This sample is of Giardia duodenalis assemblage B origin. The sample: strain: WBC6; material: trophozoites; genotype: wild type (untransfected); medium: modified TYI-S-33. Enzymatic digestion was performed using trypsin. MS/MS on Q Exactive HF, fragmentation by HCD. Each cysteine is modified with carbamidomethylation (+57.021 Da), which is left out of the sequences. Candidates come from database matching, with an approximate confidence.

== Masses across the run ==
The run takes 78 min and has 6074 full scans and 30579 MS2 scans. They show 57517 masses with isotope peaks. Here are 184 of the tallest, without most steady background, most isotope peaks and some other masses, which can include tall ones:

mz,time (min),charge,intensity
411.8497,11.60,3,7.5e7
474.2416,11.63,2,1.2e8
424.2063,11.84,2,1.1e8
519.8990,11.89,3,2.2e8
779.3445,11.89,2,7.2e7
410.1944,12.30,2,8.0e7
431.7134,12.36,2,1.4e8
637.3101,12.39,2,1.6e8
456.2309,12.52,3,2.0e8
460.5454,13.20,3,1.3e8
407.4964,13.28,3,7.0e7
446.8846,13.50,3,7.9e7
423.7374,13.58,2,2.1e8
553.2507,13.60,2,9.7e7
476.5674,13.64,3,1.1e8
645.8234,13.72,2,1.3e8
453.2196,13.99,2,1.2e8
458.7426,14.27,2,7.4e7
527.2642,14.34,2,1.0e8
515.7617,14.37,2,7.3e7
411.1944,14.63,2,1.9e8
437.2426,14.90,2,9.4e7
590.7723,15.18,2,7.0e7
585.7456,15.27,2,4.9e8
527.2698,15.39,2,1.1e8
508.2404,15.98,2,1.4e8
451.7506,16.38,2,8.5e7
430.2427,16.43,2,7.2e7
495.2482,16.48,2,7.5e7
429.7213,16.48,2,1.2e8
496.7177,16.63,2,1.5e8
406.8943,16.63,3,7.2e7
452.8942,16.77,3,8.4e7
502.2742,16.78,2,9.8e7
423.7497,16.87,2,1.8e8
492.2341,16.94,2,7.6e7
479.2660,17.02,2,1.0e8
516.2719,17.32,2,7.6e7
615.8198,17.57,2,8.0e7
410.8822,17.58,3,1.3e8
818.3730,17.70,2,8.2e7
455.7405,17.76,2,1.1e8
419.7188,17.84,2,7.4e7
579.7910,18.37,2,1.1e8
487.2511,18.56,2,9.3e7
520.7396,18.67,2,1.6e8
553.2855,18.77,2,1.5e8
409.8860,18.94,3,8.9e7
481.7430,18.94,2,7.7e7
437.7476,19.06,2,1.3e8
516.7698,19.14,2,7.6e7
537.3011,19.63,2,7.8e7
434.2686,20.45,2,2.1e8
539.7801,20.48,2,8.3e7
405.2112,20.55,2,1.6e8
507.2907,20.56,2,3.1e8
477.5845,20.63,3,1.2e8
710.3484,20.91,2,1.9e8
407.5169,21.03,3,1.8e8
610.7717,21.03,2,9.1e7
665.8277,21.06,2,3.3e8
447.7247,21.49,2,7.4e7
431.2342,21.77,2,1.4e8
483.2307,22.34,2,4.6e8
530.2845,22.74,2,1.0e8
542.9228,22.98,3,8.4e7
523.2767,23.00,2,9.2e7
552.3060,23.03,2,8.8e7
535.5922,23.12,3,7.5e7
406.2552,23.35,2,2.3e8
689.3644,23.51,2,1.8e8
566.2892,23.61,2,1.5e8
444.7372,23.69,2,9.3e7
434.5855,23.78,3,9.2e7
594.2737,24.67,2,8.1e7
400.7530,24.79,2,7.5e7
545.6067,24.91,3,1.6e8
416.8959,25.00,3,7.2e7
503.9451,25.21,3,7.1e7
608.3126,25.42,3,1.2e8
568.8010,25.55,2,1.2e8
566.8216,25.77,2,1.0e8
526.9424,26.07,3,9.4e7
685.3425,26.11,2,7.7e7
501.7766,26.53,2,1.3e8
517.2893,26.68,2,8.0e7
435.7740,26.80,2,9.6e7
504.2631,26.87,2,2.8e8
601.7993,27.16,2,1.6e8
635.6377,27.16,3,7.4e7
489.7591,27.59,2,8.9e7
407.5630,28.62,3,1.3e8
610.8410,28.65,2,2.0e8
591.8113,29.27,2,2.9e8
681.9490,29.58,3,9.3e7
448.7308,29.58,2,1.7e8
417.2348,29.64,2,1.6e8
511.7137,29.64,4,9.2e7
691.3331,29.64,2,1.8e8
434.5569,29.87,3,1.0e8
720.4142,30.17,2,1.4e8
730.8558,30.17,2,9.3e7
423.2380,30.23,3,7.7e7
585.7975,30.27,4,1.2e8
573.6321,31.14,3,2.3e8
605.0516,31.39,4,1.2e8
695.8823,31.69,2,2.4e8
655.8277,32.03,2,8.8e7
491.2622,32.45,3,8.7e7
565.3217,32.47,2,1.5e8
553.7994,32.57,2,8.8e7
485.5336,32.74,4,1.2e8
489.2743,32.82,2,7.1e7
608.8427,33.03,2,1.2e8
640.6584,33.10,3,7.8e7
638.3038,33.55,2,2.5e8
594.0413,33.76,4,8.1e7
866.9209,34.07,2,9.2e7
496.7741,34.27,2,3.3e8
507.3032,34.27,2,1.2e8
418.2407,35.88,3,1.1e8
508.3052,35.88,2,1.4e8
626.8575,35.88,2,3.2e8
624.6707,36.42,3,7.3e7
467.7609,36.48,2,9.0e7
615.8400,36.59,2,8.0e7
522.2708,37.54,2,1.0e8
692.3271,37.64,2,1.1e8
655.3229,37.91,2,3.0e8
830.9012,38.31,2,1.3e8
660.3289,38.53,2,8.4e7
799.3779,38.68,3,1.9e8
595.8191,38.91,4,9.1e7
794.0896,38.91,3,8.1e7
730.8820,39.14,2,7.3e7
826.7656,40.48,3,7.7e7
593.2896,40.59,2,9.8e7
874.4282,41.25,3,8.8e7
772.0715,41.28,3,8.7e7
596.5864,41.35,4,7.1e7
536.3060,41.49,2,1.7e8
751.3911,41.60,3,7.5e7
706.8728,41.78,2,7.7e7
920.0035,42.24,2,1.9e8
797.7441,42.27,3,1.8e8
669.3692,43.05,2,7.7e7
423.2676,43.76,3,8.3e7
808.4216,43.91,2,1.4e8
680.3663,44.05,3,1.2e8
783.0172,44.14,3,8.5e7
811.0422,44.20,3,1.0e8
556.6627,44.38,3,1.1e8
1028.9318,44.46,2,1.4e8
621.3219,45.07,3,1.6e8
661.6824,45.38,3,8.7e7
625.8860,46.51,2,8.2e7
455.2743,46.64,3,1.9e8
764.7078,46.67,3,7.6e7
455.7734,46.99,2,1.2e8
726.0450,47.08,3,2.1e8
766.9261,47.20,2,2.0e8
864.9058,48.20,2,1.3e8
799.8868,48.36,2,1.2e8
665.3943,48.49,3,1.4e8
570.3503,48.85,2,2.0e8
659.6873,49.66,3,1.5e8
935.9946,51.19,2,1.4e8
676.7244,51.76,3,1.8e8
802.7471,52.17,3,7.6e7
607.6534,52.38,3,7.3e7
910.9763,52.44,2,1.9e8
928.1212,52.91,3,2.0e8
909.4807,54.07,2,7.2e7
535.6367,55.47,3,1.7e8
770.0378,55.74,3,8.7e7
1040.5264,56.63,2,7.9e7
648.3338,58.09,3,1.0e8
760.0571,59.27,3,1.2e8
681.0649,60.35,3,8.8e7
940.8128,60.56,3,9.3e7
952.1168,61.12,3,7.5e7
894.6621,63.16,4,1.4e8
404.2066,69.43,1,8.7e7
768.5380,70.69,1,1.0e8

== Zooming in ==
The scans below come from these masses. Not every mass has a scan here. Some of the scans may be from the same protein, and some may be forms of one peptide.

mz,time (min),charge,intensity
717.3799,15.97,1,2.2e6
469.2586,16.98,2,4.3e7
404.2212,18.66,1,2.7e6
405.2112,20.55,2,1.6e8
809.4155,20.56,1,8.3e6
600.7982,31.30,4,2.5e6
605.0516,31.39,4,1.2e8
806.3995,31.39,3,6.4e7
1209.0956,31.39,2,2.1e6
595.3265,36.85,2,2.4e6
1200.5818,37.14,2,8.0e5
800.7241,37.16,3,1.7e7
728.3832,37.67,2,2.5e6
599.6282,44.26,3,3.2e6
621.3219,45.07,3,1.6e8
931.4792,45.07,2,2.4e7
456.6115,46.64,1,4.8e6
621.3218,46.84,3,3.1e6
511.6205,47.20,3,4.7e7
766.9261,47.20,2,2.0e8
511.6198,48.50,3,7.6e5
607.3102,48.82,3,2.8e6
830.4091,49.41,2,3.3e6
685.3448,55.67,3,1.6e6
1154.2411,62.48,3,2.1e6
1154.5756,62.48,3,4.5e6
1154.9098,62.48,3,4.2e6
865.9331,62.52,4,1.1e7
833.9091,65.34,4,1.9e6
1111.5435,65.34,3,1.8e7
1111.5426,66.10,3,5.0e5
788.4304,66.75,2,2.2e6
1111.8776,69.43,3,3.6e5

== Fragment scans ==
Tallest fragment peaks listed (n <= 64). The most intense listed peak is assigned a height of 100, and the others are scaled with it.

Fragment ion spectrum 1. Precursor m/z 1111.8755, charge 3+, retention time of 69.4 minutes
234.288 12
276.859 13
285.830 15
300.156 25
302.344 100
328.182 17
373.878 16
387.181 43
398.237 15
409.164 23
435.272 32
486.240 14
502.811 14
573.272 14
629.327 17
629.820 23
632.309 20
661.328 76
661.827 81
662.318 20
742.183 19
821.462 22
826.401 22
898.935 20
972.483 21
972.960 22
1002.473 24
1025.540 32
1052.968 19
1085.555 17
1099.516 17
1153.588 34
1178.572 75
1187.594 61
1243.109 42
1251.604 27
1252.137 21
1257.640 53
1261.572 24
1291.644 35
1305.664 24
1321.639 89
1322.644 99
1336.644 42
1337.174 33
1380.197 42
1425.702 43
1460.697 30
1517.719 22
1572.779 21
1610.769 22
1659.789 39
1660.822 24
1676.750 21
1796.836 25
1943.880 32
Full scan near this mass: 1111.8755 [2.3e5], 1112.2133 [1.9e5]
Candidate sequences:
  LADNCSGLQGFLIFHSFGGGTGAGFGSLFLER picked at isotope +1 [uncertain, 60%]
  LADNCSGLQ[Deamidated]GFLIFHSFGGGTGAGFGSLFLER [outside chance, 25%]
  LADN[Deamidated]CSGLQGFLIFHSFGGGTGAGFGSLFLER [outside chance, 5%]
Assigned peaks, taking the likeliest candidate: {"b3": 300.156, "y7": 821.462, "y18++": 898.935, "y19++": 972.483, "b19-H2O++": 1002.473, "y9": 1025.540, "y21++": 1085.555, "y11": 1153.588, "y23++": 1187.594, "y24-NH3++": 1243.109, "y27++": 1380.197, "y15": 1425.702, "y16": 1572.779, "y17": 1659.789, "y18": 1796.836}

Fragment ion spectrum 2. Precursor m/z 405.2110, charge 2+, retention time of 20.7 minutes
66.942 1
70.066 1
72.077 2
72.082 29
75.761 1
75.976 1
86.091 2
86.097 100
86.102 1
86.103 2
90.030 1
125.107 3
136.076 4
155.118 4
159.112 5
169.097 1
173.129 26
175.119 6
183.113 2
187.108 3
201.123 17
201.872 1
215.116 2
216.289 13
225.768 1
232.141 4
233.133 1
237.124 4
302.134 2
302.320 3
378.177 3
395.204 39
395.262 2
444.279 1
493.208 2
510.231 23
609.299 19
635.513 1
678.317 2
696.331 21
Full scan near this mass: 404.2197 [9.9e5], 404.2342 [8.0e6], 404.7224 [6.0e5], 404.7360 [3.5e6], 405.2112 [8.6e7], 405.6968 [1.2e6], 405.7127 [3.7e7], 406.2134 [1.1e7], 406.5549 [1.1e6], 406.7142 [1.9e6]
Candidate sequences:
  LSVDYGR [secure, 99%]
Assigned peaks: {"immonium V": 72.082, "immonium L/I": 86.097, "immonium Y": 136.076, "int(SV-CO)": 159.112, "int(SV-H2O)": 169.097, "a2": 173.129, "y1": 175.119, "b2-H2O": 183.113, "int(SV)": 187.108, "b2": 201.123, "y2-NH3": 215.116, "y2": 232.141, "int(SVD)": 302.134, "y3-NH3": 378.177, "y3": 395.204, "y4-NH3": 493.208, "y4": 510.231, "y5": 609.299, "y6-H2O": 678.317, "y6": 696.331}

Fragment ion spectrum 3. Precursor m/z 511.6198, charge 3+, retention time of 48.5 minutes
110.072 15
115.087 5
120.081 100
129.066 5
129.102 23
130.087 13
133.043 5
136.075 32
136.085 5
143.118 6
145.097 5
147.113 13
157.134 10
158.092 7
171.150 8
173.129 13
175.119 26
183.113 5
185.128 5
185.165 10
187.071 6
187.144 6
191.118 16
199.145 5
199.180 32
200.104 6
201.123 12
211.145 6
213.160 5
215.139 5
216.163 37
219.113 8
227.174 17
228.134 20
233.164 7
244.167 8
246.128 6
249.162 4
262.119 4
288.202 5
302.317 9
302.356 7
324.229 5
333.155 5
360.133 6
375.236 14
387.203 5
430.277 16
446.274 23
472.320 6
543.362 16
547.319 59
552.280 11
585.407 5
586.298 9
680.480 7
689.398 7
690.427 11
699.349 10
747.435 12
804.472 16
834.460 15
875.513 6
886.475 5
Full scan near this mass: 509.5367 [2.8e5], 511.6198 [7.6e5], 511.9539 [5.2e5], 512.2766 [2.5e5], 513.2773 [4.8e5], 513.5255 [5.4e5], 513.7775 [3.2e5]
Candidate sequences:
  LIAQCISSITASLR [secure, 99%]
Assigned peaks: {"immonium C(cam)": 133.043, "y1-NH3": 158.092, "y1": 175.119, "a2": 199.180, "b2": 227.174, "y2": 288.202, "int(AQC)": 360.133, "y3": 375.236, "y4": 446.274, "y5": 547.319, "b5": 586.298, "y7": 747.435, "y8": 834.460}

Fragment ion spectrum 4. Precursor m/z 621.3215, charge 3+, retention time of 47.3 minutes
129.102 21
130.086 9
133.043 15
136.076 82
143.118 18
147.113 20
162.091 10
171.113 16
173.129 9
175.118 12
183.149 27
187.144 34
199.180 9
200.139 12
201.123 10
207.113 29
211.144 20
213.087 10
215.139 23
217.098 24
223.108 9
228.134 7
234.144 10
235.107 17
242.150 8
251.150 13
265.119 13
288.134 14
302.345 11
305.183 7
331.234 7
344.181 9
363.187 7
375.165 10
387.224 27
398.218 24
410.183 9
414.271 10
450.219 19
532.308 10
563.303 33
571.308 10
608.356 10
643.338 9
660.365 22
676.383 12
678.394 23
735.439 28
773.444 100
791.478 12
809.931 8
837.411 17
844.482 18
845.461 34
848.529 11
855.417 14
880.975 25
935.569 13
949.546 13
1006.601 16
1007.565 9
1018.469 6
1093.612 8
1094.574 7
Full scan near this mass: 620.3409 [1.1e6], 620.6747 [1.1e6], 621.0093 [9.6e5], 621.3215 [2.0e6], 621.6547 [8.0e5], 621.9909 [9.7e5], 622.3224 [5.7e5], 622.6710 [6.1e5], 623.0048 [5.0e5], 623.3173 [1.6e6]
Candidate sequences:
  IHFPLCSYAPIISSEK [secure, 99%]
Assigned peaks: {"y1-H2O": 129.102, "y1-NH3": 130.086, "immonium C(cam)": 133.043, "immonium Y": 136.076, "y1": 147.113, "int(IS-CO)": 173.129, "int(PL-CO)": 183.149, "int(IS)": 201.123, "int(YA-CO)": 207.113, "int(PL)": 211.144, "y4-NH3++": 217.098, "int(YA)": 235.107, "b2": 251.150, "y3": 363.187, "y7++": 387.224, "b3": 398.218, "y4": 450.219, "y5": 563.303, "b5": 608.356, "y6": 676.383, "y7": 773.444, "b7-H2O": 837.411, "y8": 844.482, "b7": 855.417, "y10": 1094.574}

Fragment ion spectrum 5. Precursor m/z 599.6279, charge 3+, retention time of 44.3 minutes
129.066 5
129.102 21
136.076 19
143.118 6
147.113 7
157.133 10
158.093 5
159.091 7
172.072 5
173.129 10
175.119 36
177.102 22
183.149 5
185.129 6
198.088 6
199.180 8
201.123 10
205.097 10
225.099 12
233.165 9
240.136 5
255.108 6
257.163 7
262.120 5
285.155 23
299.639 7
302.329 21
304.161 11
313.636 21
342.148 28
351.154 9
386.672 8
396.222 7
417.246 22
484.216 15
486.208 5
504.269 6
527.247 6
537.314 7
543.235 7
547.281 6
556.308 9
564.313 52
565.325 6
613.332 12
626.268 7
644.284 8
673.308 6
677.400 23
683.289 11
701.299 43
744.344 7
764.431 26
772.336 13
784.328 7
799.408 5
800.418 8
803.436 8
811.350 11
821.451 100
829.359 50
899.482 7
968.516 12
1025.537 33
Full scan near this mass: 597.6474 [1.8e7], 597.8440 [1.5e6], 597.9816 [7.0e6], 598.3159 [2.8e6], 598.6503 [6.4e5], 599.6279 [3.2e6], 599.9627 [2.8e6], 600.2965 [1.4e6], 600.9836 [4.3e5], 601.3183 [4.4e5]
Candidate sequences:
  HSFGGGTGAGFGSLFLER [secure, 99%]
Assigned peaks: {"int(GA)": 129.066, "y1-NH3": 158.093, "int(GGG)": 172.072, "int(SL-CO)": 173.129, "y1": 175.119, "int(FG-CO)": 177.102, "int(SL)": 201.123, "int(FG)": 205.097, "b2": 225.099, "int(FGG)": 262.120, "y2": 304.161, "b7-H2O++": 313.636, "b8-H2O++": 342.148, "b8++": 351.154, "b9++": 386.672, "y3": 417.246, "b5": 486.208, "y9-H2O++": 504.269, "b6": 543.235, "y4-NH3": 547.281, "y4": 564.313, "b7-H2O": 626.268, "b7": 644.284, "a8": 673.308, "y5": 677.400, "b8-H2O": 683.289, "b8": 701.299, "a9": 744.344, "y6": 764.431, "b9": 772.336, "y7-H2O": 803.436, "b10-H2O": 811.350, "y7": 821.451, "b10": 829.359, "y8": 968.516, "y9": 1025.537}

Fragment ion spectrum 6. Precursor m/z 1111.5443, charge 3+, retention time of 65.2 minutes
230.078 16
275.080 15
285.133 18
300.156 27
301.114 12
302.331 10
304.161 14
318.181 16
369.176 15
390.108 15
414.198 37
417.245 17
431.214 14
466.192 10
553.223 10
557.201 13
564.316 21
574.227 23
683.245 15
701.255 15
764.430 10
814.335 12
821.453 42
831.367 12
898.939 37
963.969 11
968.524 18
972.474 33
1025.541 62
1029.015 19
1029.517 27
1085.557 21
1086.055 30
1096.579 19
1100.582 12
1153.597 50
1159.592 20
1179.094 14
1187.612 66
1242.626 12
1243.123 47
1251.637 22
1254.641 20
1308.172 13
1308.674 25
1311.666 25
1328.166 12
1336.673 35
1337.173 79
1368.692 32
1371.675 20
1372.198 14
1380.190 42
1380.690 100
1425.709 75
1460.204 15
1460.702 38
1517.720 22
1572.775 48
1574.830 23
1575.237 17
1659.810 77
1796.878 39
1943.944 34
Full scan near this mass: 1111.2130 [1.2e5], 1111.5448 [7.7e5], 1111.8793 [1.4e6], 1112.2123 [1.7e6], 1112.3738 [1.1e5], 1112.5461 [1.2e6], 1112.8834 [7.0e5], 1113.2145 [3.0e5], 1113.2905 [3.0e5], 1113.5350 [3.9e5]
Relative to scan 5, this peptide measures about 1535.75 Da heavier. Shared peaks include that scan's y2, y3, y4, y6, y7, y8 and y9.
Candidate sequences:
  LADNCSGLQGFLIFHSFGGGTGAGFGSLFLER [secure, 99%]
Assigned peaks: {"int(DN)": 230.078, "int(NC)": 275.080, "int(FH)": 285.133, "b3": 300.156, "int(ADN)": 301.114, "y2": 304.161, "int(GFL)": 318.181, "int(DNC)": 390.108, "b4": 414.198, "y3": 417.245, "b5-NH3": 557.201, "y4": 564.316, "b5": 574.227, "b7-NH3": 701.255, "y6": 764.430, "b8-NH3": 814.335, "y7": 821.453, "b8": 831.367, "y18++": 898.939, "y19-NH3++": 963.969, "y8": 968.524, "y19++": 972.474, "y9": 1025.541, "y20++": 1029.015, "y20++ isotope": 1029.517, "y21++": 1085.557, "y21++ isotope": 1086.055, "y10": 1096.579, "y11": 1153.597, "y23-NH3++": 1179.094, "y23++": 1187.612, "y24-H2O++": 1242.626, "y24-NH3++": 1243.123, "y24++": 1251.637, "y12": 1254.641, "y25++": 1308.172, "y25++ isotope": 1308.674, "y13": 1311.666, "y26-NH3++": 1328.166, "y26++": 1336.673, "y26++ isotope": 1337.173, "y14": 1368.692, "b13-H2O": 1371.675, "y27++": 1380.190, "y27++ isotope": 1380.690, "y15": 1425.709, "y28++": 1460.204, "y28++ isotope": 1460.702, "y16": 1572.775, "y17": 1659.810, "y18": 1796.878, "y19": 1943.944}

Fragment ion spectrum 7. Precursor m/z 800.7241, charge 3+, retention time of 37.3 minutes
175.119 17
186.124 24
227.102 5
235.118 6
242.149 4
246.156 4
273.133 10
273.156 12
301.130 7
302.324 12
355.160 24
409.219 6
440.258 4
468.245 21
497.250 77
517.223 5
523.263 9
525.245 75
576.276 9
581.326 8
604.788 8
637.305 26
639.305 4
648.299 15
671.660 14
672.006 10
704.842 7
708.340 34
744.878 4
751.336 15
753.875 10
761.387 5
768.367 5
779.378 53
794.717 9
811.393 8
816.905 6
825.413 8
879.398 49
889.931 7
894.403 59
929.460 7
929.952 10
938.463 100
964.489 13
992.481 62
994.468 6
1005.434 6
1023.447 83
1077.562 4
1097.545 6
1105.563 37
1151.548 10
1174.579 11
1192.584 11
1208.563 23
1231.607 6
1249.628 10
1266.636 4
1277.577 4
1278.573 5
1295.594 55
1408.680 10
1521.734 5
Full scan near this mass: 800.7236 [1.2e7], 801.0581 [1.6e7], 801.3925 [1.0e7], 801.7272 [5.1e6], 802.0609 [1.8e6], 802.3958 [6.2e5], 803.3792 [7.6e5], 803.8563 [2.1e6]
Candidate sequences:
  [Gln->pyro-Glu]-QLYHPEQLISGKEDAANNYAR [secure, 99%]
Assigned peaks: {"y1": 175.119, "int(GK)": 186.124, "int(PE)": 227.102, "int(HP)": 235.118, "int(QL)": 242.149, "y2": 246.156, "int(YH-CO)": 273.133, "int(SGK)": 273.156, "int(YH)": 301.130, "int(PEQ)": 355.160, "y3": 409.219, "int(PEQL)": 468.245, "a4": 497.250, "y4": 523.263, "b4": 525.245, "y10++": 576.276, "int(PEQLI)": 581.326, "y11++": 604.788, "y5": 637.305, "y12++": 648.299, "y18+++": 671.660, "y13++": 704.842, "y6": 708.340, "b13-H2O++": 744.878, "b6": 751.336, "b13++": 753.875, "y14++": 761.387, "y7": 779.378, "precursor-H2O+++": 794.717, "b14++": 811.393, "y15-NH3++": 816.905, "y15++": 825.413, "b7": 879.398, "y16++": 889.931, "y8": 894.403, "y17-H2O++": 929.460, "y17-NH3++": 929.952, "y17++": 938.463, "a8": 964.489, "b8": 992.481, "y9-H2O": 1005.434, "y9": 1023.447, "b9": 1105.563, "y10": 1151.548, "b10-H2O": 1174.579, "b10": 1192.584, "y11": 1208.563, "b11-H2O": 1231.607, "b11": 1249.628, "y12-H2O": 1277.577, "y12-NH3": 1278.573, "y12": 1295.594, "y13": 1408.680}

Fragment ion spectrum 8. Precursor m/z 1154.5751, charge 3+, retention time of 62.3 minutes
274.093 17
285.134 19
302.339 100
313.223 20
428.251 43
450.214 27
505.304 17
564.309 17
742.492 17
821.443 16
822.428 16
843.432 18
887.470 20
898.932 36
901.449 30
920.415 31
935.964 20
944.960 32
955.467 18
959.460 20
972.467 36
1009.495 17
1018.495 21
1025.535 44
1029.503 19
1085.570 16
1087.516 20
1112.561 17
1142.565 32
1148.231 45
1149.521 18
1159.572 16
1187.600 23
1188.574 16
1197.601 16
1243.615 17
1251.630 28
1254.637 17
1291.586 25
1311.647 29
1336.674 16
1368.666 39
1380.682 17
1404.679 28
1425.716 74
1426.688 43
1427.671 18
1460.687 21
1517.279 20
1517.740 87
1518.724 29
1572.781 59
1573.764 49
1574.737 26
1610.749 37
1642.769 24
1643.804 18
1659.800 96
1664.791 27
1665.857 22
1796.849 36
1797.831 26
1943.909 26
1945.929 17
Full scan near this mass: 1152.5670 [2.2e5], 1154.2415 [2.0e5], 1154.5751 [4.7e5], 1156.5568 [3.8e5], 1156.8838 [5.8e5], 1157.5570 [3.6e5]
Candidate sequences:
  KLADNCSGLQGFLIFHSFGGGTGAGFGSLFLER picked at isotope +1 [secure, 99%]
Assigned peaks: {"int(FH)": 285.134, "b3": 313.223, "b4": 428.251, "y4": 564.309, "y7": 821.443, "y18++": 898.932, "b16++": 901.449, "b17-H2O++": 935.964, "b17++": 944.960, "b9": 959.460, "y19++": 972.467, "b18-H2O++": 1009.495, "b18++": 1018.495, "y9": 1025.535, "y21++": 1085.570, "b10": 1087.516, "precursor-H2O+++": 1148.231, "y23++": 1187.600, "y24++": 1251.630, "y12": 1254.637, "b12": 1291.586, "y13": 1311.647, "y26++": 1336.674, "y14": 1368.666, "b13": 1404.679, "y15": 1425.716, "b14": 1517.740, "y16": 1572.781, "y30++": 1574.737, "y17-NH3": 1642.769, "b32++": 1643.804, "y17": 1659.800, "y18": 1796.849, "y19": 1943.909}

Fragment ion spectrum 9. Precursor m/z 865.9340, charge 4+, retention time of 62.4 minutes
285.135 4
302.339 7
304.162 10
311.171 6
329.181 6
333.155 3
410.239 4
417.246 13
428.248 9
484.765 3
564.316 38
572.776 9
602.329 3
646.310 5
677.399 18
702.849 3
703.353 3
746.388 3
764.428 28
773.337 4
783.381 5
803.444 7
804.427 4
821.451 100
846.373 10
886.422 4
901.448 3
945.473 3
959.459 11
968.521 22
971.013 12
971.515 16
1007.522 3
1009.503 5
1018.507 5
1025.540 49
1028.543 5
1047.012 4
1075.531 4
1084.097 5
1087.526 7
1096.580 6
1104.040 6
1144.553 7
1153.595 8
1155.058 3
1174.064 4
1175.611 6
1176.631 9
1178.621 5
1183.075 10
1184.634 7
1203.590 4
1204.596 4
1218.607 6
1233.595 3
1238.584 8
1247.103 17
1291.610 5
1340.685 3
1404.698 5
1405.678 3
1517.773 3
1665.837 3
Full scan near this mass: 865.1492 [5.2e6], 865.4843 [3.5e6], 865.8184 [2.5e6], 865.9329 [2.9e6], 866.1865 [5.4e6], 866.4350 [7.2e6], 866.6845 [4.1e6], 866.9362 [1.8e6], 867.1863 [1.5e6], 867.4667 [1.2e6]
Relative to scan 6, this peptide measures about 128.10 Da heavier. Shared peaks include that scan's y3, y4, y6, y7, y8, y9, y10 and y11. Shifted by that mass: scan 6's b3 to 428.248 (b4 here), b8 to 959.459 (b9 here).
Candidate sequences:
  KLADNCSGLQGFLIFHSFGGGTGAGFGSLFLER [secure, 99%]
Assigned peaks: {"int(FH)": 285.135, "y2": 304.162, "int(QGF)": 333.155, "b4-H2O": 410.239, "y3": 417.246, "b4": 428.248, "y8++": 484.765, "y4": 564.316, "b11++": 572.776, "b12++": 646.310, "y5": 677.399, "b13++": 702.849, "b13++ isotope": 703.353, "y6": 764.428, "y7-H2O": 803.444, "y7-NH3": 804.427, "y7": 821.451, "b8": 846.373, "b16++": 901.448, "b9": 959.459, "y8": 968.521, "y9-H2O": 1007.522, "b18-H2O++": 1009.503, "b18++": 1018.507, "y9": 1025.540, "b19++": 1047.012, "b20++": 1075.531, "b10": 1087.526, "y10": 1096.580, "b21++": 1104.040, "b11": 1144.553, "y11": 1153.595, "b23-H2O++": 1174.064, "b23++": 1183.075, "b24++": 1218.607, "b25-NH3++": 1238.584, "b25++": 1247.103, "b12": 1291.610, "b13": 1404.698, "b14": 1517.773}

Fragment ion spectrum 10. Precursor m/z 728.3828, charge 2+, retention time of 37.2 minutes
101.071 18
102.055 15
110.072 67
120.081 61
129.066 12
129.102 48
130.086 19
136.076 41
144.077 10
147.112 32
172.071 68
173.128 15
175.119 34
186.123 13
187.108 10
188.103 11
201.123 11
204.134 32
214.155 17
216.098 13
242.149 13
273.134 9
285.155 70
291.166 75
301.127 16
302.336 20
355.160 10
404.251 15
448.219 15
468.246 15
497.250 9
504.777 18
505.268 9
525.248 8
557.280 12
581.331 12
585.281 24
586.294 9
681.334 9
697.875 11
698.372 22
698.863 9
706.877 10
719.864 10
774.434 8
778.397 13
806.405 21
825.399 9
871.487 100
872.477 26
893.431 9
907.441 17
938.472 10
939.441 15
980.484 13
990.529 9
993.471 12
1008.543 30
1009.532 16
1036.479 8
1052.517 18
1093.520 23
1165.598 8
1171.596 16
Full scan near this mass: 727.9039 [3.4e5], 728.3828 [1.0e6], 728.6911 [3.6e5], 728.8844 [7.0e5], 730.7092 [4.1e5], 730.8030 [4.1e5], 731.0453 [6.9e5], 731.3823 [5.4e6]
Candidate sequences:
  [Carbamyl]-QLYHPEQLISGK [probable, 90%]
Assigned peaks: {"immonium Q": 101.071, "immonium E": 102.055, "immonium H": 110.072, "y1-H2O": 129.102, "y1-NH3": 130.086, "immonium Y": 136.076, "a1": 144.077, "y1": 147.112, "b1": 172.071, "int(IS-CO)": 173.128, "y2-H2O": 186.123, "y2-NH3": 187.108, "int(IS)": 201.123, "y2": 204.134, "int(QL-CO)": 214.155, "int(QL)": 242.149, "int(YH-CO)": 273.134, "b2": 285.155, "y3": 291.166, "int(YH)": 301.127, "int(PEQ)": 355.160, "y4": 404.251, "b3": 448.219, "int(PEQL)": 468.246, "y9++": 504.777, "a4": 557.280, "int(PEQLI)": 581.331, "b4": 585.281, "precursor-NH3++": 719.864, "y7": 774.434, "y8": 871.487, "y9-H2O": 990.529, "y9": 1008.543, "b8": 1052.517, "b9": 1165.598}

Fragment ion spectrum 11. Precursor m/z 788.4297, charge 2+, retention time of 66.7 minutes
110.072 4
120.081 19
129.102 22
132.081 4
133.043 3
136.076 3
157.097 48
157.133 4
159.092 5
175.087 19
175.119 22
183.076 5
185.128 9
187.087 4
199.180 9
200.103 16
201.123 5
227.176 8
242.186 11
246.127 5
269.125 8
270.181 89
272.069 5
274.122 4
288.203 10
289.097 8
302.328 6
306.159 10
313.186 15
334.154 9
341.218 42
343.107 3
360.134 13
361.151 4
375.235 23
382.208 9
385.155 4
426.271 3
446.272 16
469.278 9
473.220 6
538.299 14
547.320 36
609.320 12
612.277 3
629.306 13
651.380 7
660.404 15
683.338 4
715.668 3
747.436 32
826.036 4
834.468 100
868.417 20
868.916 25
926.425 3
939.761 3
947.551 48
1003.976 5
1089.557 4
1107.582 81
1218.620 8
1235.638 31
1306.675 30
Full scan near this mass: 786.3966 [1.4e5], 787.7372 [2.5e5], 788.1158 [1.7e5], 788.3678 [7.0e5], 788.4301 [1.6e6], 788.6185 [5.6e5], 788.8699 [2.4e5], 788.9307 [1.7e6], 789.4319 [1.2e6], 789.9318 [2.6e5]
Against scan 3, the neutral mass is about 43.01 Da heavier. Recurring here: scan 3's y1, y2, y3, y4, y5, y7 and y8. Shifted by that mass: scan 3's b2 to 270.181, b5 to 629.306.
Candidate sequences:
  [Carbamyl]-LIAQCISSITASLR [probable, 90%]
Assigned peaks: {"a1": 129.102, "immonium C(cam)": 133.043, "b1": 157.097, "int(IA-CO)": 157.133, "y1": 175.119, "int(IA)": 185.128, "int(AQ)": 200.103, "int(IS)": 201.123, "a2": 242.186, "int(CI-CO)": 246.127, "b2": 270.181, "int(CI)": 274.122, "y2": 288.203, "int(QC)": 289.097, "int(IAQ)": 313.186, "b3": 341.218, "int(AQC)": 360.134, "int(CIS)": 361.151, "y3": 375.235, "y4": 446.272, "b4": 469.278, "int(IAQC)": 473.220, "y5": 547.320, "y11-H2O++": 609.320, "b5-NH3": 612.277, "b5": 629.306, "y6": 660.404, "y7": 747.436, "y8": 834.468, "y9": 947.551, "y10": 1107.582, "y11-NH3": 1218.620, "y11": 1235.638, "y12": 1306.675}

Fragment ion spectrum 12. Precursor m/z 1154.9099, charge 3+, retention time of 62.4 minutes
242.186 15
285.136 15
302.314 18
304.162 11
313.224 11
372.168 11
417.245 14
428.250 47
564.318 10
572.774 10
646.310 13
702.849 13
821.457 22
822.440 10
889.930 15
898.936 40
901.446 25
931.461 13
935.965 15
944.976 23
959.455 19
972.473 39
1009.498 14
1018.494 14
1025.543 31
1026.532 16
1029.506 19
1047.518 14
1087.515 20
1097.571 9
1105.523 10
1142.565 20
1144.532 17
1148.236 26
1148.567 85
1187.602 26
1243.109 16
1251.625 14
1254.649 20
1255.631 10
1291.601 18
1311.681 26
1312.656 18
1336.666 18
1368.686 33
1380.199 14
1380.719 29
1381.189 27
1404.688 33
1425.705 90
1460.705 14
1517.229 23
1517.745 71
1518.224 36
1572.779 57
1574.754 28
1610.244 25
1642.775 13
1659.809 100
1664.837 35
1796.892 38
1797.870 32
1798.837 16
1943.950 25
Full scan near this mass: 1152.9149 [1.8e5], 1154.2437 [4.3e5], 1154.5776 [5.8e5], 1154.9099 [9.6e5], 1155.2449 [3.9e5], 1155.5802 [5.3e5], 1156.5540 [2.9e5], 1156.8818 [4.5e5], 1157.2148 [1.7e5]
Candidate sequences:
  KLADNCSGLQGFLIFHSFGGGTGAGFGSLFLER picked at isotope +2 [secure, 98%]
Assigned peaks: {"b2": 242.186, "int(FH)": 285.136, "y2": 304.162, "b3": 313.224, "int(FHS)": 372.168, "y3": 417.245, "b4": 428.250, "y4": 564.318, "b11++": 572.774, "b12++": 646.310, "b13++": 702.849, "y7": 821.457, "y18-H2O++": 889.930, "y18++": 898.936, "b16++": 901.446, "a9": 931.461, "b17-H2O++": 935.965, "b17++": 944.976, "b9": 959.455, "y19++": 972.473, "b18-H2O++": 1009.498, "b18++": 1018.494, "y9": 1025.543, "b10": 1087.515, "b11": 1144.532, "precursor-H2O+++": 1148.236, "precursor-NH3+++": 1148.567, "y23++": 1187.602, "y24-NH3++": 1243.109, "y24++": 1251.625, "y12": 1254.649, "b12": 1291.601, "y13": 1311.681, "y26++": 1336.666, "y14": 1368.686, "y27++": 1380.199, "b13": 1404.688, "y15": 1425.705, "y29++": 1517.229, "y16": 1572.779, "y30++": 1574.754, "y31++": 1610.244, "y17-NH3": 1642.775, "y17": 1659.809, "b15": 1664.837, "y18": 1796.892, "y19": 1943.950}

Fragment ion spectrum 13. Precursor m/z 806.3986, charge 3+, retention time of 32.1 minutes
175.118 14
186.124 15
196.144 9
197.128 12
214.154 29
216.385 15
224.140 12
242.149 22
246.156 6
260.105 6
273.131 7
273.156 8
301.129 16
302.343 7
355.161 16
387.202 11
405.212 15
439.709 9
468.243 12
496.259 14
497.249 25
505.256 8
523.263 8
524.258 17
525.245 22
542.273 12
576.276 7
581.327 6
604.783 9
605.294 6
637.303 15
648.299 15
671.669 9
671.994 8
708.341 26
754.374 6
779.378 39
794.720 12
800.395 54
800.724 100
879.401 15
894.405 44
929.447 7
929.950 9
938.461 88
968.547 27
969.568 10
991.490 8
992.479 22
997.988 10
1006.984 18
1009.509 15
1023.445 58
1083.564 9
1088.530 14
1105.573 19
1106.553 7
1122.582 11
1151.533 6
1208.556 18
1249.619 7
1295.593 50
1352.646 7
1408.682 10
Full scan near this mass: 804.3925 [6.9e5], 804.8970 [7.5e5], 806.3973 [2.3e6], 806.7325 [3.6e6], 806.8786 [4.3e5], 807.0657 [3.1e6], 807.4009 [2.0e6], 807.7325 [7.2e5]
Relative to scan 7, this peptide measures about 17.02 Da heavier. Recurring here: scan 7's y10, y10++, y11, y11++, y12, y12++, y13 and y17++. Shifted by that mass: scan 7's b4 to 542.273, b8 to 1009.509, b9 to 1122.582.
Candidate sequences:
  QLYHPEQLISGKEDAANNYAR [secure, 99%]
Assigned peaks: {"y1": 175.118, "int(GK)": 186.124, "a2": 214.154, "b2-H2O": 224.140, "b2": 242.149, "y2": 246.156, "int(YH-CO)": 273.131, "int(SGK)": 273.156, "int(YH)": 301.129, "int(PEQ)": 355.161, "b3-H2O": 387.202, "b3": 405.212, "b7-H2O++": 439.709, "int(PEQL)": 468.243, "b8++": 505.256, "y4": 523.263, "b4-H2O": 524.258, "b4-NH3": 525.245, "b4": 542.273, "y10++": 576.276, "int(PEQLI)": 581.327, "y11++": 604.783, "y5": 637.303, "y12++": 648.299, "y6": 708.341, "y7": 779.378, "precursor-H2O+++": 800.395, "precursor-NH3+++": 800.724, "b7-NH3": 879.401, "y8": 894.405, "y17-H2O++": 929.447, "y17-NH3++": 929.950, "y17++": 938.461, "b8-H2O": 991.490, "b8-NH3": 992.479, "y18-H2O++": 997.988, "y18++": 1006.984, "b8": 1009.509, "y9": 1023.445, "y19++": 1088.530, "b9-NH3": 1105.573, "b9": 1122.582, "y10": 1151.533, "y11": 1208.556, "b11-NH3": 1249.619, "y12": 1295.593, "y13": 1408.682}

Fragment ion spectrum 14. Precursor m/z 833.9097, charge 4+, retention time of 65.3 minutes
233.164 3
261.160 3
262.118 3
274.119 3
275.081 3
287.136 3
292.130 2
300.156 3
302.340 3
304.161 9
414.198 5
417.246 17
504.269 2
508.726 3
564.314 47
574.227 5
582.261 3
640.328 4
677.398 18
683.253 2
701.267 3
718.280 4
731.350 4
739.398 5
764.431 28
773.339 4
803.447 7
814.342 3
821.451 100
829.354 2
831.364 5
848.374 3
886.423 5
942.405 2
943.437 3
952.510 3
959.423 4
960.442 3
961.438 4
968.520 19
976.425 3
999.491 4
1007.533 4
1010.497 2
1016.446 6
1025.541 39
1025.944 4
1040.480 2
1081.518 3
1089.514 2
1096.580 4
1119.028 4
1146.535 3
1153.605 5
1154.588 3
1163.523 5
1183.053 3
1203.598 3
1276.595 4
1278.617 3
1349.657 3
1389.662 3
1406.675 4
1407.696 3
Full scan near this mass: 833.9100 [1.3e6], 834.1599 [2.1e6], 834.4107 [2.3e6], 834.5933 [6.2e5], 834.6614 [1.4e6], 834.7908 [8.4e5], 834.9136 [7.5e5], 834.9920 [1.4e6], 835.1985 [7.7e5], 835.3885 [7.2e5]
Same neutral mass as scan 6, in a different charge state and at about the same time. The peaks in common include that scan's y3, y4, y6, y7, y8, y9, y10 and y11.
Candidate sequences:
  LADNCSGLQGFLIFHSFGGGTGAGFGSLFLER [secure, 99%]
Assigned peaks: {"int(FL-CO)": 233.164, "int(FL)": 261.160, "int(FGG)": 262.118, "int(SFG-H2O)": 274.119, "int(NC)": 275.081, "y2-NH3": 287.136, "int(SFG)": 292.130, "b3": 300.156, "y2": 304.161, "b4": 414.198, "y3": 417.246, "y9-H2O++": 504.269, "y4": 564.314, "b5": 574.227, "y5": 677.398, "b7": 718.280, "y6": 764.431, "y7-H2O": 803.447, "b8-NH3": 814.342, "y7": 821.451, "b8": 831.364, "b9-NH3": 942.405, "b9": 959.423, "y8": 968.520, "y9-H2O": 1007.533, "b10": 1016.446, "y9": 1025.541, "b21-H2O++": 1081.518, "y10": 1096.580, "b22++": 1119.028, "y11": 1153.605, "b11": 1163.523, "b24++": 1183.053, "b12": 1276.595, "y15-H2O": 1407.696}

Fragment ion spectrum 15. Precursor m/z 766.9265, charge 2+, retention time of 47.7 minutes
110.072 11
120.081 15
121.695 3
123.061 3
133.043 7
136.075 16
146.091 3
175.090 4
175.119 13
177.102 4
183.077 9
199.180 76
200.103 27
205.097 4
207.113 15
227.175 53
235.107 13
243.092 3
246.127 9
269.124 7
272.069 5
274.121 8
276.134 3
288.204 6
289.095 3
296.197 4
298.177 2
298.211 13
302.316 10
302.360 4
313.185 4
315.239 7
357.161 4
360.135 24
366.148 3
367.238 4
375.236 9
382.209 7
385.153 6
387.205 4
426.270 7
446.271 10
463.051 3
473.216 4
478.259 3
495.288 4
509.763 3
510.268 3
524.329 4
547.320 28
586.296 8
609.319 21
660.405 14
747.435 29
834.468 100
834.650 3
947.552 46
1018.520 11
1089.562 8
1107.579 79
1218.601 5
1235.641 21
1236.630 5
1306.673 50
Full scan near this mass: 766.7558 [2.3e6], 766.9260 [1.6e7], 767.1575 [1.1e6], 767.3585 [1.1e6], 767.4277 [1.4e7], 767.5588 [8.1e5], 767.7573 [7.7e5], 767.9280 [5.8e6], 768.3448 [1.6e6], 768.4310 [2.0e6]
Same neutral mass as scan 3, at another charge. Shared peaks include scan 3's b5, y1, y2, y3, y4, y5, y7 and y8.
Candidate sequences:
  LIAQCISSITASLR [secure, 99%]
Assigned peaks: {"immonium C(cam)": 133.043, "y1": 175.119, "a2": 199.180, "int(AQ)": 200.103, "b2": 227.175, "int(CI-CO)": 246.127, "int(CI)": 274.121, "y2": 288.204, "int(QC)": 289.095, "b3": 298.211, "int(IAQ)": 313.185, "int(AQC)": 360.135, "y3": 375.236, "b4": 426.270, "y4": 446.271, "int(IAQC)": 473.216, "y5": 547.320, "b5": 586.296, "y11-H2O++": 609.319, "y6": 660.405, "y7": 747.435, "y8": 834.468, "y9": 947.552, "y10-H2O": 1089.562, "y10": 1107.579, "y11": 1235.641, "y12": 1306.673}

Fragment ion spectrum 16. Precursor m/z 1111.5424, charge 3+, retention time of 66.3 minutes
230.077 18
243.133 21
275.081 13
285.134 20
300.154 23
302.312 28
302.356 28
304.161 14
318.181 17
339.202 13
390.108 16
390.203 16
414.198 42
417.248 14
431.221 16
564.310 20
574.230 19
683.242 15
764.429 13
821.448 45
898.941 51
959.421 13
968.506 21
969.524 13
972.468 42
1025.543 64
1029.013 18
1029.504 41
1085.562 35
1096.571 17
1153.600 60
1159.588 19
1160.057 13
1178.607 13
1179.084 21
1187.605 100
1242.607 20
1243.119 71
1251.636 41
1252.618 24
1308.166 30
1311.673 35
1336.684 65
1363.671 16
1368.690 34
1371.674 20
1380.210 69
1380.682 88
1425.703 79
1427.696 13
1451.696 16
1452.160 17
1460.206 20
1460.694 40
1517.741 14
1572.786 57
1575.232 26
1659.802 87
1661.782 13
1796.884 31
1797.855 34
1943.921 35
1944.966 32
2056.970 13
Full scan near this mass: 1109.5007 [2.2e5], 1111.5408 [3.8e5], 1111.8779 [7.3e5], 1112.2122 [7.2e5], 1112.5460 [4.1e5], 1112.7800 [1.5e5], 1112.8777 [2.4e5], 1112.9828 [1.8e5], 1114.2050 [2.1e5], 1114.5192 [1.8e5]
The same neutral mass as scan 14, in a different charge state. The peaks in common include scan 14's y3, y4, y6, y7, y8, y9, y10 and y11.
Candidate sequences:
  LADNCSGLQGFLIFHSFGGGTGAGFGSLFLER [secure, 99%]
Assigned peaks: {"int(DN)": 230.077, "int(LE)": 243.133, "int(NC)": 275.081, "int(FH)": 285.134, "b3": 300.154, "y2": 304.161, "int(GFL)": 318.181, "y5++": 339.202, "int(DNC)": 390.108, "int(FLE)": 390.203, "b4": 414.198, "y3": 417.248, "y4": 564.310, "b5": 574.230, "y6": 764.429, "y7": 821.448, "y18++": 898.941, "b9": 959.421, "y8": 968.506, "y19++": 972.468, "y9": 1025.543, "y20++": 1029.013, "y21++": 1085.562, "y10": 1096.571, "y11": 1153.600, "y23-H2O++": 1178.607, "y23-NH3++": 1179.084, "y23++": 1187.605, "y24-H2O++": 1242.607, "y24-NH3++": 1243.119, "y24++": 1251.636, "y25++": 1308.166, "y13": 1311.673, "y26++": 1336.684, "y14": 1368.690, "b13-H2O": 1371.674, "y27++": 1380.210, "y15": 1425.703, "y28-NH3++": 1451.696, "y28++": 1460.206, "y16": 1572.786, "y17": 1659.802, "y18": 1796.884, "y19": 1943.921}

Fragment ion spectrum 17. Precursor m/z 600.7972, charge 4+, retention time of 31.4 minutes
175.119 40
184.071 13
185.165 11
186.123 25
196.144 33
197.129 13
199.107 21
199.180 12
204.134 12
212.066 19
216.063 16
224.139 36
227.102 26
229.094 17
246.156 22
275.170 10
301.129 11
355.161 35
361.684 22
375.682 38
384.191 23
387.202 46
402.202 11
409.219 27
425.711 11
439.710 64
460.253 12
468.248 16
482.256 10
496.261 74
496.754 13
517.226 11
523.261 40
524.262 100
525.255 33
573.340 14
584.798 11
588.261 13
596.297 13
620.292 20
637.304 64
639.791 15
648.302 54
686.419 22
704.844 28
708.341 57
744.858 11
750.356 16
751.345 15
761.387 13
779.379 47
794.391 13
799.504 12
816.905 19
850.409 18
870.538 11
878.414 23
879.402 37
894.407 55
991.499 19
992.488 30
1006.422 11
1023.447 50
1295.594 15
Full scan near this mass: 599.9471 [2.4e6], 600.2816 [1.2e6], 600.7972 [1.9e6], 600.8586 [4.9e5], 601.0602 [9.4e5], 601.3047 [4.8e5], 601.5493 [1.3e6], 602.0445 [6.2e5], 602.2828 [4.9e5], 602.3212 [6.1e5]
The same neutral mass as scan 7, in a different charge state, but 6 min earlier. The peaks in common include scan 7's y6, y7, y8, y9, y12, y12++, y13++ and y14++.
Candidate sequences:
  [Gln->pyro-Glu]-QLYHPEQLISGKEDAANNYAR [secure, 99%]
Assigned peaks: {"y1": 175.119, "int(GK)": 186.123, "a2": 197.129, "int(PE-CO)": 199.107, "int(PE)": 227.102, "int(NN)": 229.094, "y2": 246.156, "int(YH)": 301.129, "int(PEQ)": 355.161, "y3": 409.219, "int(PEQL)": 468.248, "y4": 523.261, "precursor-H2O++++": 596.297, "y5": 637.304, "y12-NH3++": 639.791, "y12++": 648.302, "y13++": 704.844, "y6": 708.341, "b6": 751.345, "y14++": 761.387, "y7": 779.379, "y15-NH3++": 816.905, "b7": 879.402, "y8": 894.407, "b8": 992.488, "y9-NH3": 1006.422, "y9": 1023.447, "y12": 1295.594}

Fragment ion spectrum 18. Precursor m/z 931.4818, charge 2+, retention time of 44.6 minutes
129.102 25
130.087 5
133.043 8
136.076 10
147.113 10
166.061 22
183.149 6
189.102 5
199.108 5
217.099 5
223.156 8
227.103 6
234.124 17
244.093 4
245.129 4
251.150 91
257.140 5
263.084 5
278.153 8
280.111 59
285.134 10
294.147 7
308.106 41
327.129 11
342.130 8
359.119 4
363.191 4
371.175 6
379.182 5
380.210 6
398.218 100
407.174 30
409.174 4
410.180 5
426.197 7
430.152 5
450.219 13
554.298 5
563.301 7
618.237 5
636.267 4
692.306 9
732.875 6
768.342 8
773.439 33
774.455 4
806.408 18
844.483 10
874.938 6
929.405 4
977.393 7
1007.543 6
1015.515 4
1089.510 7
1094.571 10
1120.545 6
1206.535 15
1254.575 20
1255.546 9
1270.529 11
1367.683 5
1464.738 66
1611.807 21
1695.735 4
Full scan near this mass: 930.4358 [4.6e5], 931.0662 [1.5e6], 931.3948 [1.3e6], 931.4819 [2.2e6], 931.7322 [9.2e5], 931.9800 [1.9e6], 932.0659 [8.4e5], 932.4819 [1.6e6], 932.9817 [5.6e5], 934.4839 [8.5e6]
Same neutral mass as scan 4, at another charge, but 3 min earlier. The peaks in common include scan 4's b3, y1, y3, y4, y5, y7, y8 and y10.
Candidate sequences:
  IHFPLCSYAPIISSEK [secure, 99%]
Assigned peaks: {"y1-H2O": 129.102, "y1-NH3": 130.087, "immonium C(cam)": 133.043, "immonium Y": 136.076, "y1": 147.113, "a2": 223.156, "int(FP)": 245.129, "b2": 251.150, "int(HF-CO)": 257.140, "int(HF)": 285.134, "y3": 363.191, "int(PLC)": 371.175, "b3-H2O": 380.210, "b3": 398.218, "y4": 450.219, "y5": 563.301, "int(PLCSYA)": 692.306, "y13++": 732.875, "y7": 773.439, "y14++": 806.408, "y8": 844.483, "y15++": 874.938, "y9": 1007.543, "b9": 1089.510, "y10": 1094.571, "y12": 1367.683, "y13": 1464.738, "y14": 1611.807}

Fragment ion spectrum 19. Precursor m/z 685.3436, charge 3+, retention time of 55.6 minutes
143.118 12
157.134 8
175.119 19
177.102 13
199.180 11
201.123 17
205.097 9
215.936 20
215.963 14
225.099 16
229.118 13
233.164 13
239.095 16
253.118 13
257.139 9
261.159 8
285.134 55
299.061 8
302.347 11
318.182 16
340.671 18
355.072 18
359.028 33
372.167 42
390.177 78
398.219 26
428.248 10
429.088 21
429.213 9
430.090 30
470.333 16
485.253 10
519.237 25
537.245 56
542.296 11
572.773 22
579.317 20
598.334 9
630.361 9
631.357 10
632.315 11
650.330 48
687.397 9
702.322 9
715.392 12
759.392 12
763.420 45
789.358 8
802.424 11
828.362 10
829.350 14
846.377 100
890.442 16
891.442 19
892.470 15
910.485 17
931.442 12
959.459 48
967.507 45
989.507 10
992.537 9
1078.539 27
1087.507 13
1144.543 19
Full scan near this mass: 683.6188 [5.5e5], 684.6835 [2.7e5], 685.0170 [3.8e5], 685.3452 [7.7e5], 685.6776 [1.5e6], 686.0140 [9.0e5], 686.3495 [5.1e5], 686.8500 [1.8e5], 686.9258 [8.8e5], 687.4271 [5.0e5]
Against scan 9, the neutral mass is about 1406.70 Da lighter. Recurring here: that scan's b4, b8, b9, b10, b11 and b11++.
Candidate sequences:
  KLADNCSGLQGFLIFHSF [secure, 99%]
Assigned peaks: {"int(GF-CO)": 177.102, "int(GF)": 205.097, "int(HS)": 225.099, "int(FL-CO)": 233.164, "y2": 253.118, "int(FH-CO)": 257.139, "int(FL)": 261.159, "int(FH)": 285.134, "int(GFL)": 318.182, "y3-H2O": 372.167, "y3": 390.177, "int(IFH)": 398.219, "b4": 428.248, "int(IFHS)": 485.253, "y4-H2O": 519.237, "y4": 537.245, "b5": 542.296, "b11++": 572.773, "y5-H2O": 632.315, "y5": 650.330, "b6": 702.322, "b14++": 759.392, "y6": 763.420, "b7": 789.358, "b8-H2O": 828.362, "b8-NH3": 829.350, "b8": 846.377, "y7-H2O": 892.470, "y7": 910.485, "b9": 959.459, "y8": 967.507, "y9-NH3": 1078.539, "b10": 1087.507, "b11": 1144.543}

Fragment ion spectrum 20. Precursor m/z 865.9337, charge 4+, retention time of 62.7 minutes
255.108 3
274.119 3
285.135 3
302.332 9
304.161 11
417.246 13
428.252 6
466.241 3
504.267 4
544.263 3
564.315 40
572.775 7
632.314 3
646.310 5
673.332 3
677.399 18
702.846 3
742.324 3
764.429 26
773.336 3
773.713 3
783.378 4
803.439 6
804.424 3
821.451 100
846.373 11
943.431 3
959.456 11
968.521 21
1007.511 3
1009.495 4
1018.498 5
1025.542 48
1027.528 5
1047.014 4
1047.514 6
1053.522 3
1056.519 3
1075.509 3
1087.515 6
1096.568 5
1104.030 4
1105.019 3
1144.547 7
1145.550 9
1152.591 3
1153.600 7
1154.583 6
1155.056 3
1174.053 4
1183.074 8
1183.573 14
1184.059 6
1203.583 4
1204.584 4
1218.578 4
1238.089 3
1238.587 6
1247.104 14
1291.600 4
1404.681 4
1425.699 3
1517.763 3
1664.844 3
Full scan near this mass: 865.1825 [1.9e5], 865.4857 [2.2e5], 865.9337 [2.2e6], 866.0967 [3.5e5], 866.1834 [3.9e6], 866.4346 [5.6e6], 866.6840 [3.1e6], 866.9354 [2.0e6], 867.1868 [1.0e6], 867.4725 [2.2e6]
The same precursor as scan 9 and at about the same time. The peaks in common include that scan's y4, y5, y6, y7, y8, y9, y10 and y11.
Candidate sequences:
  KLADNCSGLQGFLIFHSFGGGTGAGFGSLFLER [secure, 99%]
Assigned peaks: {"int(FH)": 285.135, "y2": 304.161, "y3": 417.246, "b4": 428.252, "y9-H2O++": 504.267, "b10++": 544.263, "y4": 564.315, "b11++": 572.775, "b12++": 646.310, "y5": 677.399, "b13++": 702.846, "y6": 764.429, "y7-H2O": 803.439, "y7-NH3": 804.424, "y7": 821.451, "b8": 846.373, "b9": 959.456, "y8": 968.521, "y9-H2O": 1007.511, "b18-H2O++": 1009.495, "b18++": 1018.498, "y9": 1025.542, "b19++": 1047.014, "b19++ isotope": 1047.514, "b20++": 1075.509, "b10": 1087.515, "y10": 1096.568, "b21++": 1104.030, "b11": 1144.547, "b22-H2O++": 1145.550, "y11": 1153.600, "b22++": 1154.583, "b23-H2O++": 1174.053, "b23++": 1183.074, "b23++ isotope": 1183.573, "b24++": 1218.578, "b25-H2O++": 1238.089, "b25-NH3++": 1238.587, "b25++": 1247.104, "b12": 1291.600, "b13": 1404.681, "y15": 1425.699, "b14": 1517.763, "b15": 1664.844}

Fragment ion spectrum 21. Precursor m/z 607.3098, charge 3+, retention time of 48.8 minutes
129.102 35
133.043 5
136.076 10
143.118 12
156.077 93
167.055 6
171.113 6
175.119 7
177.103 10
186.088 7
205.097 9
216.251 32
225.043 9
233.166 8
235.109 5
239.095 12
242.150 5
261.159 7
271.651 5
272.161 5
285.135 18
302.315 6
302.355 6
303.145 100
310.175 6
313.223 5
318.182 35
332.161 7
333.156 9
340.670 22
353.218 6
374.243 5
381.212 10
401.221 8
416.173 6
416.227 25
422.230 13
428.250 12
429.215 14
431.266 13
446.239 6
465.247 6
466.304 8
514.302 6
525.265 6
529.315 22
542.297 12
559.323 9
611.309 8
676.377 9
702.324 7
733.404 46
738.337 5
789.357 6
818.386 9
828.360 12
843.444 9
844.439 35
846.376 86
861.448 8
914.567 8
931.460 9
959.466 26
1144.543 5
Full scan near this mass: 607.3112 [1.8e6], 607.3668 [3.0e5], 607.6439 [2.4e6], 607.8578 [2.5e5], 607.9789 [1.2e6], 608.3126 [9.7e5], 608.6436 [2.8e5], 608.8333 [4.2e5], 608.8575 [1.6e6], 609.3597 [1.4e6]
Relative to scan 19, the neutral mass is about 234.10 Da lighter. Recurring here: that scan's b4, b5, b6, b7, b8, b9 and b11. Shifted by that mass: that scan's y3 to 156.077 (y1 here), y4 to 303.145 (y2 here), y5 to 416.227 (y3 here), y6 to 529.315 (y4 here), y7 to 676.377 (y5 here).
Candidate sequences:
  KLADNCSGLQGFLIFH [secure, 99%]
Assigned peaks: {"immonium C(cam)": 133.043, "int(GL-CO)": 143.118, "y1": 156.077, "int(GL)": 171.113, "int(GF-CO)": 177.103, "int(QG)": 186.088, "int(GF)": 205.097, "int(FL-CO)": 233.166, "int(LQ)": 242.150, "int(FL)": 261.159, "b5++": 271.651, "y2-H2O": 285.135, "y2": 303.145, "b3": 313.223, "int(GFL)": 318.182, "int(QGF)": 333.156, "int(FLI)": 374.243, "y3": 416.227, "b4": 428.250, "int(GFLI)": 431.266, "int(LQGF)": 446.239, "a5": 514.302, "b5-NH3": 525.265, "y4": 529.315, "b5": 542.297, "y5": 676.377, "b6": 702.324, "y6": 733.404, "b7": 789.357, "a8": 818.386, "b8-H2O": 828.360, "y7-NH3": 844.439, "b8": 846.376, "a9": 931.460, "b9": 959.466, "b11": 1144.543}

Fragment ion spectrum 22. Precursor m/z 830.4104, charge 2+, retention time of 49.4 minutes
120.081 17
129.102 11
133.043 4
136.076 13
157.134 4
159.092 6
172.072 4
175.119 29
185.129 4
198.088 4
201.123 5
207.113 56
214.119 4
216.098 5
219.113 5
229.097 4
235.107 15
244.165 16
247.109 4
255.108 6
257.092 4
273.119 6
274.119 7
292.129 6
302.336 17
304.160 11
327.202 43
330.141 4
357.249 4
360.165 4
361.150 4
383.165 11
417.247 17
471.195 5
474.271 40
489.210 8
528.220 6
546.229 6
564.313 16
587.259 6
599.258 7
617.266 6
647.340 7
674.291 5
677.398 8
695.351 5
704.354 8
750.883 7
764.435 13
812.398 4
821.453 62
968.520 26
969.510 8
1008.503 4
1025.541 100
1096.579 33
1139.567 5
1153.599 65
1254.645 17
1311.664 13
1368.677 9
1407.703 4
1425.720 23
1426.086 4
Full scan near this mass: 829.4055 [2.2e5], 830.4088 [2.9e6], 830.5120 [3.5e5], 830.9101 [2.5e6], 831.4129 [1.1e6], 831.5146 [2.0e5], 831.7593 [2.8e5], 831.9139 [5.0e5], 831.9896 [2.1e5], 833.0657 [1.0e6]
Compared with scan 5, the neutral mass is about 137.06 Da lighter. Shared peaks include that scan's y2, y3, y4, y5, y6, y7, y8 and y9.
Candidate sequences:
  SFGGGTGAGFGSLFLER [secure, 99%]
Assigned peaks: {"immonium F": 120.081, "int(GGG)": 172.072, "y1": 175.119, "int(GGT-H2O)": 198.088, "int(SL)": 201.123, "a2": 207.113, "int(GGT)": 216.098, "b2": 235.107, "int(GGGT)": 273.119, "b3-H2O": 274.119, "b3": 292.129, "y2": 304.160, "y3": 417.247, "b6-H2O": 489.210, "b7-H2O": 546.229, "y4": 564.313, "b8-H2O": 617.266, "y13-H2O++": 647.340, "b9-H2O": 674.291, "y5": 677.398, "y15-H2O++": 704.354, "y6": 764.435, "y7": 821.453, "y8": 968.520, "y9-NH3": 1008.503, "y9": 1025.541, "y10": 1096.579, "y11": 1153.599, "y12": 1254.645, "y13": 1311.664, "y14": 1368.677, "y15-H2O": 1407.703, "y15": 1425.720}

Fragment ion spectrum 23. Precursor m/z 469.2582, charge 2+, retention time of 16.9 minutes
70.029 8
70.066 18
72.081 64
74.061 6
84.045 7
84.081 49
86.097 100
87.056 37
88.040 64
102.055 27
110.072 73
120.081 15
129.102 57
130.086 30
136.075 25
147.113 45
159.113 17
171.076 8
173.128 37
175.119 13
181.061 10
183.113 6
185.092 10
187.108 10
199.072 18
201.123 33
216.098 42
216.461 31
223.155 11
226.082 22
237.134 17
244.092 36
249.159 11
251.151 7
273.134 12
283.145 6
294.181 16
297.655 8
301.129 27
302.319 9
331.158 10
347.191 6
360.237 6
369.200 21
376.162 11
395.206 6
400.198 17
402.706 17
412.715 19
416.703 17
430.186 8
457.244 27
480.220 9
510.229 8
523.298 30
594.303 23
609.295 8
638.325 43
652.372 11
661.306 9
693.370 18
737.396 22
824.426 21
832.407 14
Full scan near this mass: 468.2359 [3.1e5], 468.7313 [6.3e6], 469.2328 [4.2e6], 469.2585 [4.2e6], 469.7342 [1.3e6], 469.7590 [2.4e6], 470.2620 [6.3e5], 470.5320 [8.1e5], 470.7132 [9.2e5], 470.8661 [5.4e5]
Relative to scan 2, this peptide measures about 128.09 Da heavier. Recurring here: that scan's b2. Moved by the same mass: that scan's y2 to 360.237 (y3 here), y3 to 523.298 (y4 here), y4 to 638.325 (y5 here), y5 to 737.396 (y6 here), y6 to 824.426 (y7 here).
Candidate sequences:
  LSVDYGRK [secure, 99%]
Assigned peaks: {"immonium V": 72.081, "immonium K-NH3": 84.081, "immonium L/I": 86.097, "immonium D": 88.040, "y1-H2O": 129.102, "y1-NH3": 130.086, "immonium Y": 136.075, "y1": 147.113, "a2": 173.128, "b2-H2O": 183.113, "b2": 201.123, "y3": 360.237, "y6++": 369.200, "y7++": 412.715, "y4": 523.298, "y5": 638.325, "y6": 737.396, "y7": 824.426}
Probably mixed in: NEVHYFK (2+), giving b2 244.092, y2 294.181, y3 457.244, b4 480.220, y4 594.303, y5 693.370

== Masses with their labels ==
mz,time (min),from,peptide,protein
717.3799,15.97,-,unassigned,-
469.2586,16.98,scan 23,LSVDYGRK,Tubulin alpha chain (A0A132P0L0)
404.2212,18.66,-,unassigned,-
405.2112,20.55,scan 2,LSVDYGR,Tubulin alpha chain (A0A132P0L0)
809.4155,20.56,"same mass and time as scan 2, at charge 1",LSVDYGR,Tubulin alpha chain (A0A132P0L0)
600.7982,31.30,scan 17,[Gln->pyro-Glu]-QLYHPEQLISGKEDAANNYAR,Tubulin alpha chain (A0A132P0L0)
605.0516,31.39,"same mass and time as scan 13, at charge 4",QLYHPEQLISGKEDAANNYAR,Tubulin alpha chain (A0A132P0L0)
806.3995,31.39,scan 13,QLYHPEQLISGKEDAANNYAR,Tubulin alpha chain (A0A132P0L0)
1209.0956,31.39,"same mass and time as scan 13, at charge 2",QLYHPEQLISGKEDAANNYAR,Tubulin alpha chain (A0A132P0L0)
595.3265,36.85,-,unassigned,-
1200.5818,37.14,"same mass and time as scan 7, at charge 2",[Gln->pyro-Glu]-QLYHPEQLISGKEDAANNYAR,Tubulin alpha chain (A0A132P0L0)
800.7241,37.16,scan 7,[Gln->pyro-Glu]-QLYHPEQLISGKEDAANNYAR,Tubulin alpha chain (A0A132P0L0)
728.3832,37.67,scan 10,[Carbamyl]-QLYHPEQLISGK,Tubulin alpha chain (A0A132P0L0)
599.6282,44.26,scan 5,HSFGGGTGAGFGSLFLER,Tubulin alpha chain (A0A132P0L0)
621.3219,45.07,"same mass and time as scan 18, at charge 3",IHFPLCSYAPIISSEK,Tubulin alpha chain (A0A132P0L0)
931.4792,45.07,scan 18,IHFPLCSYAPIISSEK,Tubulin alpha chain (A0A132P0L0)
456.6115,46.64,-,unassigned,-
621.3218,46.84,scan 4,IHFPLCSYAPIISSEK,Tubulin alpha chain (A0A132P0L0)
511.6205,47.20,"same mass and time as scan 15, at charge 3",LIAQCISSITASLR,Tubulin alpha chain (A0A132P0L0)
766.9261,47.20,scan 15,LIAQCISSITASLR,Tubulin alpha chain (A0A132P0L0)
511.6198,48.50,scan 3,LIAQCISSITASLR,Tubulin alpha chain (A0A132P0L0)
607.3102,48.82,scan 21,KLADNCSGLQGFLIFH,Tubulin alpha chain (A0A132P0L0)
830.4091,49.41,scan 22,SFGGGTGAGFGSLFLER,Tubulin alpha chain (A0A132P0L0)
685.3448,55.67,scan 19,KLADNCSGLQGFLIFHSF,Tubulin alpha chain (A0A132P0L0)
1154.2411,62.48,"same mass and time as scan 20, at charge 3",KLADNCSGLQGFLIFHSFGGGTGAGFGSLFLER,Tubulin alpha chain (A0A132P0L0)
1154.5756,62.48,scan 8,KLADNCSGLQGFLIFHSFGGGTGAGFGSLFLER picked at isotope +1,Tubulin alpha chain (A0A132P0L0)
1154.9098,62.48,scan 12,KLADNCSGLQGFLIFHSFGGGTGAGFGSLFLER picked at isotope +2,Tubulin alpha chain (A0A132P0L0)
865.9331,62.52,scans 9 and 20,KLADNCSGLQGFLIFHSFGGGTGAGFGSLFLER,Tubulin alpha chain (A0A132P0L0)
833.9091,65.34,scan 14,LADNCSGLQGFLIFHSFGGGTGAGFGSLFLER,Tubulin alpha chain (A0A132P0L0)
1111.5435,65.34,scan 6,LADNCSGLQGFLIFHSFGGGTGAGFGSLFLER,Tubulin alpha chain (A0A132P0L0)
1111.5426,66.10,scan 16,LADNCSGLQGFLIFHSFGGGTGAGFGSLFLER,Tubulin alpha chain (A0A132P0L0)
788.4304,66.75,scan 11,[Carbamyl]-LIAQCISSITASLR,Tubulin alpha chain (A0A132P0L0)
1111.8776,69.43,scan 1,LADNCSGLQGFLIFHSFGGGTGAGFGSLFLER picked at isotope +1 (modification uncertain),Tubulin alpha chain (A0A132P0L0)

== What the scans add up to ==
- Scans 1, 2, 3, 4, 5, 6, 7, 8, 9, 10, 11, 12, 13, 14, 15, 16, 17, 18, 19, 20, 21, 22 and 23: 12 peptides of Tubulin alpha chain (QR46_0176, A0A132P0L0). These scans cover residues 92-112, 131-171, 237-250 and 272-287 of its 461 residues.